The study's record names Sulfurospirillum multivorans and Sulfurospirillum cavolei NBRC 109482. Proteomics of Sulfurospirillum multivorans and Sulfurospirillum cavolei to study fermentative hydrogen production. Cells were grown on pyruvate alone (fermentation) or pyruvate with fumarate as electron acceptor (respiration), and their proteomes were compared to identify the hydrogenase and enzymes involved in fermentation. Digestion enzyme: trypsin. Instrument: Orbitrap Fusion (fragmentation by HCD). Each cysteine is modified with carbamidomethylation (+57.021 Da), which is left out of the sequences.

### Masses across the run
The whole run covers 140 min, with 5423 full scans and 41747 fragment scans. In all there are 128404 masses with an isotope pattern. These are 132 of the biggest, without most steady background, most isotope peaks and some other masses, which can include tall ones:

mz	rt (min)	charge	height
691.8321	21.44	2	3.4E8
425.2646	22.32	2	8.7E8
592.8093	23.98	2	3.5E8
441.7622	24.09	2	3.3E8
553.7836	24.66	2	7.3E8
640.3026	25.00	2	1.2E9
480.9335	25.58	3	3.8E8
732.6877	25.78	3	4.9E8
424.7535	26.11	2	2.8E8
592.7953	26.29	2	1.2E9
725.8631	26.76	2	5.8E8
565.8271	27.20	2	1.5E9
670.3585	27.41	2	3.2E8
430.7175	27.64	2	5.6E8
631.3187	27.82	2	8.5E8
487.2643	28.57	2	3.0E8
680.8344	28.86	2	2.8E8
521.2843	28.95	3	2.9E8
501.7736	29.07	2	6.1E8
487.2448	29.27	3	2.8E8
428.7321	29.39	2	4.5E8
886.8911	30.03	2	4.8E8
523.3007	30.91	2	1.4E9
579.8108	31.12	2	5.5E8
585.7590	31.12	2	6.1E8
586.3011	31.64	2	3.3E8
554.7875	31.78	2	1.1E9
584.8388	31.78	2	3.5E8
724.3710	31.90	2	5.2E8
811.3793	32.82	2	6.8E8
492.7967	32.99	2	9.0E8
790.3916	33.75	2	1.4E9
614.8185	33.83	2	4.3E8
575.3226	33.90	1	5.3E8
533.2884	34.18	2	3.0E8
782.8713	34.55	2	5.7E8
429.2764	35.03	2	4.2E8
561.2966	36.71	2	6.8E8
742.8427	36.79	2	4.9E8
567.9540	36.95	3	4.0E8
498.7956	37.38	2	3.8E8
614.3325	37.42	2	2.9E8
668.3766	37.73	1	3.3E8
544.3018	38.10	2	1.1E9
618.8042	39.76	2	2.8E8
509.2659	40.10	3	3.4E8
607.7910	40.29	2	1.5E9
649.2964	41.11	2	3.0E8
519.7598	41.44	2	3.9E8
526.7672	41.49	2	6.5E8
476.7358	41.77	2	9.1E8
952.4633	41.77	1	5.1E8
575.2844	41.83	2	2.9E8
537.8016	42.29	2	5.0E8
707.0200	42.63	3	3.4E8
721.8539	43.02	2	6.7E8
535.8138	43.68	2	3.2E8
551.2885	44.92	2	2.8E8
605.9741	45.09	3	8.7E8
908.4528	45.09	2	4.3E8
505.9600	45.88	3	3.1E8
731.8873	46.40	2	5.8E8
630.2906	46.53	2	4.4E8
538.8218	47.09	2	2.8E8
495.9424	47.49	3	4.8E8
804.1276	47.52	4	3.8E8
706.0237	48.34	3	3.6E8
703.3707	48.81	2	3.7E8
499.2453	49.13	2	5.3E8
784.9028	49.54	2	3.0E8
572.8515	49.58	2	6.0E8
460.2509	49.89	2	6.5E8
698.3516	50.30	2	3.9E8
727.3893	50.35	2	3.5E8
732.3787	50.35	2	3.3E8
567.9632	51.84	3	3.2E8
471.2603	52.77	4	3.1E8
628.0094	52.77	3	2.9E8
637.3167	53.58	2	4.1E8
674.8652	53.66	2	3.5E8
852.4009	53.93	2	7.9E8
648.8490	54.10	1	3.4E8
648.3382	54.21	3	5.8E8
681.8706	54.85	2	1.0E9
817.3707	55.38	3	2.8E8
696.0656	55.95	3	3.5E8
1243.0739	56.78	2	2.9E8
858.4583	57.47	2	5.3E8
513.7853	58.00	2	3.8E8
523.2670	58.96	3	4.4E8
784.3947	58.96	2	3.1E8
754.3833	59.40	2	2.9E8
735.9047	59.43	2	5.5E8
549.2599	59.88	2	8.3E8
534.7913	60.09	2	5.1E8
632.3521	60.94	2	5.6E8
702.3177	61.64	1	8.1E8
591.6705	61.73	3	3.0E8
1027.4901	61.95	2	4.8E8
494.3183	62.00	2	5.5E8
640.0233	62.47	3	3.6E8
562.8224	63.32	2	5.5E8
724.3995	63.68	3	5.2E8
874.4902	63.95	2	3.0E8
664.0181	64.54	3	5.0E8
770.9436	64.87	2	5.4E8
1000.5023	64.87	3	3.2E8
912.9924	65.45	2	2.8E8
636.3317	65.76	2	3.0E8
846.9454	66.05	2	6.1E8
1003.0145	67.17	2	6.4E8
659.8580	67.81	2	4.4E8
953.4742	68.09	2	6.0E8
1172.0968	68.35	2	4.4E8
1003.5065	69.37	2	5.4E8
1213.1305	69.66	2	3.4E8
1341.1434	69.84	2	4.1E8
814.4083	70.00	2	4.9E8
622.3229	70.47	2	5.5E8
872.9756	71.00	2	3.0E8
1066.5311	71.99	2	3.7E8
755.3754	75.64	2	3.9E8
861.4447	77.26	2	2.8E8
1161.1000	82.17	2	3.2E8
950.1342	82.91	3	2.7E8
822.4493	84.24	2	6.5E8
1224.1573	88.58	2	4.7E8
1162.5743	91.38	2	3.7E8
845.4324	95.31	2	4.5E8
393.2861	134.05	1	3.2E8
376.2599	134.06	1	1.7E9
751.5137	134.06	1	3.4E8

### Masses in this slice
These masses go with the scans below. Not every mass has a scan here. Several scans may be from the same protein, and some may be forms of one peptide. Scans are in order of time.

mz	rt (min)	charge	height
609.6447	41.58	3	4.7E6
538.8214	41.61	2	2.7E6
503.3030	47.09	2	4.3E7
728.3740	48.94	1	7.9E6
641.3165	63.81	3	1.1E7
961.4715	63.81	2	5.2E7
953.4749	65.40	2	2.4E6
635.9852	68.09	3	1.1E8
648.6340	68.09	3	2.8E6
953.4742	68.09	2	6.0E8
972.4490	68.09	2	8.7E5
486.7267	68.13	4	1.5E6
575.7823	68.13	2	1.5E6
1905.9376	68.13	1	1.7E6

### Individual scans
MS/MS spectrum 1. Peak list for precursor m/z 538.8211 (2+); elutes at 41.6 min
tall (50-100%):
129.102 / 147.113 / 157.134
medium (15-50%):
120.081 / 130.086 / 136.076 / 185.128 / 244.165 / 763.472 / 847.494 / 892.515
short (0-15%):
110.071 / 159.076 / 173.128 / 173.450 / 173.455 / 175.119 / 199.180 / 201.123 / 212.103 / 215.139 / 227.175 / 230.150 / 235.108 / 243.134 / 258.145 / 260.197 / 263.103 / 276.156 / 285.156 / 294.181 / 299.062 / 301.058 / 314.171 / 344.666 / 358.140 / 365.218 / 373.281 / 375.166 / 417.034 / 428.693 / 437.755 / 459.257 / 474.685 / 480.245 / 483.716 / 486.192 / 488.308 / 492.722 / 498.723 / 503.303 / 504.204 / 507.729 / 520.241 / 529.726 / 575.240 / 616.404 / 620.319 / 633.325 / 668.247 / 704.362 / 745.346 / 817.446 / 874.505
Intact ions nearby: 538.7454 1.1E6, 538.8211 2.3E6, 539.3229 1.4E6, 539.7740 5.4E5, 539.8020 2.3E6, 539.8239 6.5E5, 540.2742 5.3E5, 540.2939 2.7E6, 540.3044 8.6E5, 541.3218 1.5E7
What each peak is: y1 +K 147.113 | y2 +I 260.197 | y3 +I 373.281 | y4 +D 488.308 | y5 +K 616.404 | y6 +F 763.472 | y7 +E 892.515 | y8^2 +L 503.303 | b2 +AL 185.128 | b3 +E 314.171 | b6 +FKD 704.362 | b7 +I 817.446 | y1-H2O 129.102 | y1-NH3 130.086 | y7-H2O 874.505 | y7-H2O^2 437.755 | a2 157.134 | internal II-CO 199.180 | internal LE-CO 215.139 | internal II 227.175 | internal LE 243.134 | internal EFKD 520.241 | F immonium 120.081
Proposed peptides:
1. ALEFKDIIK, probability 99%
Source protein: Aspartate ammonia-lyase (aspA2, A0AA86E0R0)

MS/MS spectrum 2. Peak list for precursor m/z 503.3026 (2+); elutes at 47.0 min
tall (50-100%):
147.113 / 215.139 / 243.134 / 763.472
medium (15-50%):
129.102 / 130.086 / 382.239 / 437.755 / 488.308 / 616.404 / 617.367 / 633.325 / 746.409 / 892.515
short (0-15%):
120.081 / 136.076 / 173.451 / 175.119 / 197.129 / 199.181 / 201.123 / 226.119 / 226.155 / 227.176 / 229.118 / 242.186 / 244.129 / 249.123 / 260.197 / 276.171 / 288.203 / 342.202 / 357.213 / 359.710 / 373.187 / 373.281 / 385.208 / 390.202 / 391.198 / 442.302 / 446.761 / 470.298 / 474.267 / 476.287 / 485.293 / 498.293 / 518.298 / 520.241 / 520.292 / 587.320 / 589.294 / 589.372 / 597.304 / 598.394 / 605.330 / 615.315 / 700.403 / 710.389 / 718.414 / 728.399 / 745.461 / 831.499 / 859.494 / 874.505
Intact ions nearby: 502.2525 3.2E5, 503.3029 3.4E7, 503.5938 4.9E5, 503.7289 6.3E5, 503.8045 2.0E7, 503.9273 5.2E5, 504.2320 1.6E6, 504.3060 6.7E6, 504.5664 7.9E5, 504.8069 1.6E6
Against scan 1, this peptide measures about 71.04 Da lighter. Shared peaks include scan 1's y1, y2, y3, y4, y5, y6 and y7. Shifted by that mass: that scan's b3 to 243.134 (b2 here), b6 to 633.325 (b5 here), b7 to 746.409 (b6 here).
What each peak is: y1 +K 147.113 | y2 +I 260.197 | y3 +I 373.281 | y4 +D 488.308 | y5 +K 616.404 | y6 +F 763.472 | y6^2 382.239 | y7 +E 892.515 | y7^2 446.761 | b2 +LE 243.134 | b3 +F 390.202 | b4 +K 518.298 | b5 +D 633.325 | b6 +I 746.409 | b7 +I 859.494 | y1-H2O 129.102 | y1-NH3 130.086 | y2-H2O 242.186 | y4-H2O 470.298 | y5-H2O 598.394 | y6-H2O 745.461 | y7-H2O 874.505 | y7-H2O^2 437.755 | b5-H2O 615.315 | b6-H2O 728.399 | a2 215.139 | a5 605.330 | a6 718.414 | a7 831.499 | internal II-CO 199.181 | internal DI-CO 201.123 | internal II 227.176 | internal DI 229.118 | internal KD 244.129 | internal FK 276.171 | internal DII 342.202 | internal KDI 357.213 | internal FKD 391.198 | internal EFKD 520.241 | F immonium 120.081
Proposed peptides:
1. LEFKDIIK, probability 99%
Source protein: Aspartate ammonia-lyase (aspA2, A0AA86E0R0)

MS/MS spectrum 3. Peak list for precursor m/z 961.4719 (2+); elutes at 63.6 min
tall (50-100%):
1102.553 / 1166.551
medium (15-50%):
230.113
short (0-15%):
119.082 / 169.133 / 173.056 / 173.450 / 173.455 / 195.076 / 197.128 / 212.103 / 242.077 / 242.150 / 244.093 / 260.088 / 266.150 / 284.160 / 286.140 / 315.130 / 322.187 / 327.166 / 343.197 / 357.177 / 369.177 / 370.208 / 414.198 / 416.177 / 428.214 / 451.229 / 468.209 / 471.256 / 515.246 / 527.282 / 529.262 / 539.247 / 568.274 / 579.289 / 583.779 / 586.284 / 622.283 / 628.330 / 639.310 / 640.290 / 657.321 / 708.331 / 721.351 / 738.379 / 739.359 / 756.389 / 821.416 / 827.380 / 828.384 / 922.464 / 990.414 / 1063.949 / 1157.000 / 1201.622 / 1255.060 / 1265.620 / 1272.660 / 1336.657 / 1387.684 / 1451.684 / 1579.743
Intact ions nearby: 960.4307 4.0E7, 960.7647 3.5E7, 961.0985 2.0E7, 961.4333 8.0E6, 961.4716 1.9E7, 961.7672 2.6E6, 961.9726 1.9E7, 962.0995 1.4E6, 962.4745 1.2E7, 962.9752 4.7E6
What each peak is: y2 +FR 322.187 | y3 +E 451.229 | y4 +Q 579.289 | y5 +E 708.331 | y6 +L 821.416 | y7 +T 922.464 | y9 +PM[Oxidation] 1166.551 | y9^2 583.779 | y10 +V 1265.620 | y11 +A 1336.657 | y12 +D 1451.684 | y13 +Q 1579.743 | b2 +TQ 230.113 | b3 +L 343.197 | b4 +Q 471.256 | b5 +D 586.284 | b6 +A 657.321 | b7 +V 756.389 | y9-CH4SO 1102.553 | y10-CH4SO 1201.622 | y11-CH4SO 1272.660 | y12-CH4SO 1387.684 | b2-H2O 212.103 | b5-H2O 568.274 | b6-H2O 639.310 | b6-NH3 640.290 | b7-H2O 738.379 | b7-NH3 739.359 | internal VP-CO 169.133 | internal VP 197.128 | internal QL 242.150 | internal QD 244.093 | internal DAV 286.140 | internal QDA 315.130 | internal LQD 357.177 | internal QLQ 370.208 | internal QDAV 414.198 | internal LQDA 428.214
Proposed peptides:
1. TQLQDAVPM[Oxidation]TLEQEFR, probability 99%
Source protein: Aspartate ammonia-lyase (aspA2, A0AA86E0R0)

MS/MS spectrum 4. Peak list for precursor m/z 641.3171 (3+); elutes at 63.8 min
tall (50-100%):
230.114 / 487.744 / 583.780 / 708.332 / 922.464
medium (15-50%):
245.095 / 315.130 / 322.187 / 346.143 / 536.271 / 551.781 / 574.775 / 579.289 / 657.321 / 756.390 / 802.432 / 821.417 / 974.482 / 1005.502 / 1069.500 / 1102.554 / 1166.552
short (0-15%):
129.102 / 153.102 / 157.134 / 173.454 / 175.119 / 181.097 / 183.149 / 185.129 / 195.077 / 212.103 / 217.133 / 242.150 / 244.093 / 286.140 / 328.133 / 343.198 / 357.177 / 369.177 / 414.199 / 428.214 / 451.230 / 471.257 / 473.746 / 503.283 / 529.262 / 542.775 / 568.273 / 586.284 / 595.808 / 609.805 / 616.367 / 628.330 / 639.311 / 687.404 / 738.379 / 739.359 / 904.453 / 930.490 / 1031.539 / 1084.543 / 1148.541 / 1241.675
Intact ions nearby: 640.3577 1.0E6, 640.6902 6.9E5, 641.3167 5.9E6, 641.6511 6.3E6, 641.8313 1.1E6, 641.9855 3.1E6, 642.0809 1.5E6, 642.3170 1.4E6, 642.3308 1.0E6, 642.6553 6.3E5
The same neutral mass as scan 3, in a different charge state and at about the same time. Recurring here: that scan's y2, y3, y4, y5, y6, y7, y9 and y9^2.
What each peak is: y1 +R 175.119 | y2 +F 322.187 | y3 +E 451.230 | y4 +Q 579.289 | y5 +E 708.332 | y6 +L 821.417 | y7 +T 922.464 | y8 +M[Oxidation] 1069.500 | y9 +P 1166.552 | y9^2 583.780 | b2 +TQ 230.114 | b3 +L 343.198 | b4 +Q 471.257 | b5 +D 586.284 | b6 +A 657.321 | b7 +V 756.390 | y7-H2O 904.453 | y8-CH4SO 1005.502 | y9-CH4SO 1102.554 | y9-H2O 1148.541 | y9-CH4SO^2 551.781 | y9-H2O^2 574.775 | b2-H2O 212.103 | b5-H2O 568.273 | b6-H2O 639.311 | b7-H2O 738.379 | b7-NH3 739.359 | internal QL 242.150 | internal QD 244.093 | internal PM[Oxidation] 245.095 | internal DAV 286.140 | internal QDA 315.130 | internal PM[Oxidation]T-H2O 328.133 | internal PM[Oxidation]T 346.143 | internal LQD 357.177 | internal QDAV 414.199 | internal LQDA 428.214
Proposed peptides:
1. TQLQDAVPM[Oxidation]TLEQEFR, probability 99%
Source protein: Aspartate ammonia-lyase (aspA2, A0AA86E0R0)

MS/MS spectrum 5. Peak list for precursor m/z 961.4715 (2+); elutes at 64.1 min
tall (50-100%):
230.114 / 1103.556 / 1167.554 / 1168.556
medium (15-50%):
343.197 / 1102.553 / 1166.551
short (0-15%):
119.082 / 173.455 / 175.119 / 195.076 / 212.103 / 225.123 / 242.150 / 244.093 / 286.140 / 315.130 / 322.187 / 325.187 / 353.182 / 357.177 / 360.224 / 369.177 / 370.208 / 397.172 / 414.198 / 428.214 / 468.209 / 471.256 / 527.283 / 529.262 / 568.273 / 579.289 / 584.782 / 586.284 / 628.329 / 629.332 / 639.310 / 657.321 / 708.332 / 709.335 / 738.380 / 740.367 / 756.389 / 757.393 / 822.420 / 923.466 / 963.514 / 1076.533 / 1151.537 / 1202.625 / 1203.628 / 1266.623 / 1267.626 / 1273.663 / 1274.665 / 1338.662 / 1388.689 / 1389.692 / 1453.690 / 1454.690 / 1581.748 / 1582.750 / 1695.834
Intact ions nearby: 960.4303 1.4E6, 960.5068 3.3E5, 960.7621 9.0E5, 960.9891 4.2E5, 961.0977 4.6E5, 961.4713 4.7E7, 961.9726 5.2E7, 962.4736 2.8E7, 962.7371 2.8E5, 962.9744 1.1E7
The same precursor as scan 3 and at about the same time. Recurring here: scan 3's b4, b5, b6, b7, y2, y4, y5 and y9.
What each peak is: y1 +R 175.119 | y2 +F 322.187 | y4 +QE 579.289 | y5 +E 708.332 | y9 1166.551 | b2 +TQ 230.114 | b3 +L 343.197 | b4 +Q 471.256 | b5 +D 586.284 | b6 +A 657.321 | b7 +V 756.389 | y9-CH4SO 1102.553 | b2-H2O 212.103 | b3-H2O 325.187 | b5-H2O 568.273 | b6-H2O 639.310 | b7-H2O 738.380 | b13-H2O 1453.690 | b13-NH3 1454.690 | b14-H2O 1582.750 | internal DAV 286.140 | internal QDA 315.130 | internal LQD 357.177 | internal QLQ 370.208 | internal QDAV 414.198 | internal LQDA 428.214
Proposed peptides:
1. TQLQDAVPM[Oxidation]TLEQEFR, probability 99%
Source protein: Aspartate ammonia-lyase (aspA2, A0AA86E0R0)

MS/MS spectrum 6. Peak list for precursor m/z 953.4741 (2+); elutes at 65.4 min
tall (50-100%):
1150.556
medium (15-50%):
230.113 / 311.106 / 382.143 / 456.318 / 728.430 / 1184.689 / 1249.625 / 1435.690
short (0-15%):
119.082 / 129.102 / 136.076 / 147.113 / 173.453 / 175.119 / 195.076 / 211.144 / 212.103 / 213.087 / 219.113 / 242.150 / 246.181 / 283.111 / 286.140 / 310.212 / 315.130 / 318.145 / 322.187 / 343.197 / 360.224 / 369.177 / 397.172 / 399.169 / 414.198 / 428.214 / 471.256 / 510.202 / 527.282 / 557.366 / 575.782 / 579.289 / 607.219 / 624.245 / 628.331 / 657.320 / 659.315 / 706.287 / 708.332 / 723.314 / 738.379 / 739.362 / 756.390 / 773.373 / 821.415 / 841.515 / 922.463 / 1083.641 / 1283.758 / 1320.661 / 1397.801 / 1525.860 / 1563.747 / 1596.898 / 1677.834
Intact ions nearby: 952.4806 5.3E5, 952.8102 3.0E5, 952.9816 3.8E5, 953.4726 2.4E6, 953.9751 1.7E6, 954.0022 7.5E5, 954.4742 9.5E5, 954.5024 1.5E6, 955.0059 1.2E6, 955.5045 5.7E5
Compared with scan 5, the neutral mass is about 15.99 Da lighter. Recurring here: scan 5's b3, b4, b6, b7, y1, y2, y4 and y5. Moved by the same mass: scan 5's y9 to 1150.556.
What each peak is: y1 +R 175.119 | y2 +F 322.187 | y4 +QE 579.289 | y5 +E 708.332 | y6 +L 821.415 | y7 +T 922.463 | y9 +PM 1150.556 | y9^2 575.782 | y10 +V 1249.625 | y11 +A 1320.661 | y12 +D 1435.690 | y13 +Q 1563.747 | b2 +TQ 230.113 | b3 +L 343.197 | b4 +Q 471.256 | b6 +DA 657.320 | b7 +V 756.390 | y13-H2O^2 773.373 | b2-H2O 212.103 | b2-NH3 213.087 | b7-H2O 738.379 | b7-NH3 739.362 | internal QL 242.150 | internal DAV 286.140 | internal QDA 315.130 | internal QDAV 414.198 | internal LQDA 428.214
Proposed peptides:
1. TQLQDAVPMTLEQEFR, probability 99%
Source protein: Aspartate ammonia-lyase (aspA2, A0AA86E0R0)
Further peaks fit a co-eluting peptide: M[Oxidation]YAQNVTELIGNTPLVK, charge 2, m/z 954.00; its peaks: y1 147.113 | y2 246.181 | b2 311.106 | b3 382.143 | y4 456.318 | b4 510.202 | y5 557.366 | b5 624.245 | b6 723.314 | y7 728.430 | y8 841.515 | y10 1083.641 | y11 1184.689 | y12 1283.758 | y13 1397.801 | y14 1525.860 | y15 1596.898

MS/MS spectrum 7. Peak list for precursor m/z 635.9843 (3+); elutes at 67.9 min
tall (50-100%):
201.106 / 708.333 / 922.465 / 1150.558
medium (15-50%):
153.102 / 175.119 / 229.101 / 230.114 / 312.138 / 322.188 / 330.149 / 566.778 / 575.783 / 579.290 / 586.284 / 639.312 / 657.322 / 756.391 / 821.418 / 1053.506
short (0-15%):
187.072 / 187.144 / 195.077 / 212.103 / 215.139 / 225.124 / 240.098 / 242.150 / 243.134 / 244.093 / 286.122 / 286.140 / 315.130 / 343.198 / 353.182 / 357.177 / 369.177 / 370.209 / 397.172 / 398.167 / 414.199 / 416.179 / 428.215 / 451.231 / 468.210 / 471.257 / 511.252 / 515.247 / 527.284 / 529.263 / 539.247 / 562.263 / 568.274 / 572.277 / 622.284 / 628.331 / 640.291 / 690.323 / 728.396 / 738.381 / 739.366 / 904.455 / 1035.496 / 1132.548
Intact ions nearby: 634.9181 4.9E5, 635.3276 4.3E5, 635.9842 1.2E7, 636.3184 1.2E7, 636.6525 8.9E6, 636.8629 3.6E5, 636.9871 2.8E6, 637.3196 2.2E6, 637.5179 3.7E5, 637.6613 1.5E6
Same neutral mass as scan 6, at another charge, but 2 min later. The peaks in common include that scan's y1, y2, y4, y5, y6, y7, y9 and y9^2.
What each peak is: y1 +R 175.119 | y2 +F 322.188 | y3 +E 451.231 | y4 +Q 579.290 | y5 +E 708.333 | y6 +L 821.418 | y7 +T 922.465 | y8 +M 1053.506 | y9 +P 1150.558 | y9^2 575.783 | b2 +TQ 230.114 | b3 +L 343.198 | b4 +Q 471.257 | b5 +D 586.284 | b6 +A 657.322 | b7 +V 756.391 | y4-NH3 562.263 | y5-H2O 690.323 | y7-H2O 904.455 | y8-H2O 1035.496 | y9-H2O 1132.548 | y9-H2O^2 566.778 | b2-H2O 212.103 | b5-H2O 568.274 | b6-H2O 639.312 | b6-NH3 640.291 | b7-H2O 738.381 | b7-NH3 739.366 | a7 728.396 | internal DA 187.072 | internal TL-CO 187.144 | internal PM-CO 201.106 | internal TL 215.139 | internal LE-H2O 225.124 | internal PM 229.101 | internal QL 242.150 | internal LE 243.134 | internal QD 244.093 | internal DAV 286.140 | internal PMT-H2O 312.138 | internal QDA 315.130 | internal PMT 330.149 | internal LQD 357.177 | internal QLQ 370.209 | internal QDAV 414.199 | internal LQDA 428.215 | internal PMTLE 572.277
Proposed peptides:
1. TQLQDAVPMTLEQEFR, probability 99%
Source protein: Aspartate ammonia-lyase (aspA2, A0AA86E0R0)

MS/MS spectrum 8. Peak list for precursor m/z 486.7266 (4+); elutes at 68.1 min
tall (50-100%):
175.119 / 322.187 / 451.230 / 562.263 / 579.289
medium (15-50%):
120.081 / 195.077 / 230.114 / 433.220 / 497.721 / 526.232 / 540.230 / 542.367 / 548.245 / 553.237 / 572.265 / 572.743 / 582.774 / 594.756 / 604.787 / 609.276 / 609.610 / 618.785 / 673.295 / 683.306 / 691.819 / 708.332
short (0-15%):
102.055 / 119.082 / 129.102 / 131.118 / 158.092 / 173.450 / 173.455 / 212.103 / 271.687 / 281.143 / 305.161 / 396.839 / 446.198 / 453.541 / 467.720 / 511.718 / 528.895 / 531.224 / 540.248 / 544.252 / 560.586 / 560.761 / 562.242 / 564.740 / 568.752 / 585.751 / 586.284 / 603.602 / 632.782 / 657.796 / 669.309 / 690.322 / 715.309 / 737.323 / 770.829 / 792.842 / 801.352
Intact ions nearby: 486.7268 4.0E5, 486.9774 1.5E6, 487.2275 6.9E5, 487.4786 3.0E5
What each peak is: none
Proposed peptides: no confident match

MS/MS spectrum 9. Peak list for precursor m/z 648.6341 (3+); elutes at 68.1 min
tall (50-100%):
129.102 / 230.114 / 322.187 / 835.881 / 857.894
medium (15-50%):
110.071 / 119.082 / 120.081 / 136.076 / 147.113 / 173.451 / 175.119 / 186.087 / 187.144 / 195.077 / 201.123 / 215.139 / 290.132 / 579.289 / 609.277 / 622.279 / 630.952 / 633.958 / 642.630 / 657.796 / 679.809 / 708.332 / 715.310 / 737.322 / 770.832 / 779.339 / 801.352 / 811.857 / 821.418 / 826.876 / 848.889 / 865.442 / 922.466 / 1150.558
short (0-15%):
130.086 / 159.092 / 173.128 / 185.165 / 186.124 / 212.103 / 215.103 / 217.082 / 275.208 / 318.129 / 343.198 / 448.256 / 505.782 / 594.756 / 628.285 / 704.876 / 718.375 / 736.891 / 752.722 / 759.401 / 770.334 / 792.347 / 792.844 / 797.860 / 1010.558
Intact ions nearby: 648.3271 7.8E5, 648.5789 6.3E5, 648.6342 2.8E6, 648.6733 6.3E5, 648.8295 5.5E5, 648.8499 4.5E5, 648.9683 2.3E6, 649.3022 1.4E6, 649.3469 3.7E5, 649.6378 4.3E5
Relative to scan 6, this peptide measures about 37.95 Da heavier. The peaks in common include that scan's b3, y1, y2, y4, y5, y6, y7 and y9.
What each peak is: y1 +R 175.119 | y2 +F 322.187 | y4 +QE 579.289 | y5 +E 708.332 | y6 +L 821.418 | y7 +T 922.466 | y9 +PM 1150.558 | y12^2 +D[Cation:Ca]AV 737.322 | y13^2 +Q 801.352 | y14^2 +L 857.894 | b2 +TQ 230.114 | b3 +L 343.198 | y13-H2O^2 792.347 | y13-NH3^2 792.844 | y14-H2O^2 848.889 | b2-H2O 212.103 | parent-H2O^3 642.630 | F immonium 120.081
Proposed peptides:
1. TQLQDAVPMTLEQEFR and a calcium ion in place of two protons (+37.947 Da), position not fixed by the fragments, probability 90%
Source protein: Aspartate ammonia-lyase (aspA2, A0AA86E0R0)

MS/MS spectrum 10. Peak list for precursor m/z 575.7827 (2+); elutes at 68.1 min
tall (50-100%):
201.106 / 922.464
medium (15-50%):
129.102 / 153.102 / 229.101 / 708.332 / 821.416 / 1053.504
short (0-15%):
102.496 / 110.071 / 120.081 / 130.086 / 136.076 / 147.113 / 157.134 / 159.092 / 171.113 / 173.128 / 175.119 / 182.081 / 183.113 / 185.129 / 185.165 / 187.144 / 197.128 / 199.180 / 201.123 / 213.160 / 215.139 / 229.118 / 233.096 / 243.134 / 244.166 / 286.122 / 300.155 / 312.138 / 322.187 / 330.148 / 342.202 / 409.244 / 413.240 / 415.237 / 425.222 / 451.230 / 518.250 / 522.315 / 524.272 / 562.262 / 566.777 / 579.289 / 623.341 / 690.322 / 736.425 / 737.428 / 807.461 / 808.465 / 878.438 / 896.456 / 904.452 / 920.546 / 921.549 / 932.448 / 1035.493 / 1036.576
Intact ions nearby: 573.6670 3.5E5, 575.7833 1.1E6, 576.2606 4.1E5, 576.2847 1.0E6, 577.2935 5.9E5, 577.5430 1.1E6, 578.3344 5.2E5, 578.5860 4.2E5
Compared with scan 7, this peptide measures about 755.38 Da lighter. Recurring here: that scan's y1, y2, y3, y4, y5, y6, y7 and y8.
What each peak is: y1 +R 175.119 | y2 +F 322.187 | y3 +E 451.230 | y4 +Q 579.289 | y5 +E 708.332 | y6 +L 821.416 | y7 +T 922.464 | y8 +M 1053.504 | b2 +PM 229.101 | b3 +T 330.148 | y4-NH3 562.262 | y5-H2O 690.322 | y7-H2O 904.452 | y8-H2O 1035.493 | y8-H2O^2 518.250 | b3-H2O 312.138 | b4-H2O 425.222 | a2 201.106 | parent-H2O^2 566.777 | internal TL-CO 187.144 | internal TL-H2O 197.128 | internal TL 215.139 | internal MT 233.096 | internal LE 243.134 | F immonium 120.081
Proposed peptides:
1. PMTLEQEFR, probability 99%
Source protein: Aspartate ammonia-lyase (aspA2, A0AA86E0R0)

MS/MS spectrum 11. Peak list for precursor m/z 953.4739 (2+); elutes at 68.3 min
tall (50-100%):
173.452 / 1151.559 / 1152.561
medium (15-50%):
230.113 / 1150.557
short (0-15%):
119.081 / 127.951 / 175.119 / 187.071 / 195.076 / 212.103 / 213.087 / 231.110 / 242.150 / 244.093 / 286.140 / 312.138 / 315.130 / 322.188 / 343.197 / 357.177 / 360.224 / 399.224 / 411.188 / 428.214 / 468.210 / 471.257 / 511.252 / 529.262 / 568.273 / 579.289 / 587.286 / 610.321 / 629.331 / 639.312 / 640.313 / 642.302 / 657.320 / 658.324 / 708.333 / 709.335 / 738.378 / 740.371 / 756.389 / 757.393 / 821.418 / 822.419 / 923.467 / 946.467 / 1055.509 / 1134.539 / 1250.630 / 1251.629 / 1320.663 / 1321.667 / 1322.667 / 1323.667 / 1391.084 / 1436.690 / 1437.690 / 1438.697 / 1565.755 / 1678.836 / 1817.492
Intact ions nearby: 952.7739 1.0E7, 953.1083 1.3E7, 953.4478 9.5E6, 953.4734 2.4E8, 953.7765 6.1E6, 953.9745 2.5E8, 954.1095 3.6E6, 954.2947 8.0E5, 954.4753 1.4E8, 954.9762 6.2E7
The same precursor as scan 6, but 3 min later. Shared peaks include scan 6's b7, y1, y2, y4, y5, y6, y9 and y11.
What each peak is: y1 +R 175.119 | y2 +F 322.188 | y4 +QE 579.289 | y5 +E 708.333 | y6 +L 821.418 | y9 +PMT 1150.557 | y11 +AV 1320.663 | b2 +TQ 230.113 | b3 +L 343.197 | b4 +Q 471.257 | b6 +DA 657.320 | b7 +V 756.389 | b2-H2O 212.103 | b2-NH3 213.087 | b5-H2O 568.273 | b6-H2O 639.312 | b7-H2O 738.378 | b13-NH3 1438.697 | internal DAV 286.140 | internal QDA 315.130 | internal LQD 357.177 | internal LQDA 428.214
Proposed peptides:
1. TQLQDAVPMTLEQEFR, probability 99%
Source protein: Aspartate ammonia-lyase (aspA2, A0AA86E0R0)

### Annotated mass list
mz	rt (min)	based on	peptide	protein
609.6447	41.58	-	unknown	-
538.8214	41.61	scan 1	ALEFKDIIK	aspA2
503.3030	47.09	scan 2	LEFKDIIK	aspA2
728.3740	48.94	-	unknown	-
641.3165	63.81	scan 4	TQLQDAVPM[Oxidation]TLEQEFR	aspA2
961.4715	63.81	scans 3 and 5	TQLQDAVPM[Oxidation]TLEQEFR	aspA2
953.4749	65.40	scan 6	TQLQDAVPMTLEQEFR	aspA2
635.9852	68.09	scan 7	TQLQDAVPMTLEQEFR	aspA2
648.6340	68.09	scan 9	TQLQDAVPMTLEQEFR with a calcium ion in place of two protons (+37.947 Da) (unlocalised)	aspA2
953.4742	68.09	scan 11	TQLQDAVPMTLEQEFR	aspA2
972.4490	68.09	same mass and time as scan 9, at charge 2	TQLQDAVPMTLEQEFR plus a calcium ion in place of two protons (+37.947 Da), site not determined	aspA2
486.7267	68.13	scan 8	unknown	-
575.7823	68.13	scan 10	PMTLEQEFR	aspA2
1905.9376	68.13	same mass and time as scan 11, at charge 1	TQLQDAVPMTLEQEFR	aspA2

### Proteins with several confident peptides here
- Scans 1, 2, 3, 4, 5, 6, 7, 9, 10 and 11: 4 peptides of Aspartate ammonia-lyase (aspA2, A0AA86E0R0). These scans cover residues 175-183 and 187-202 of its 468 residues.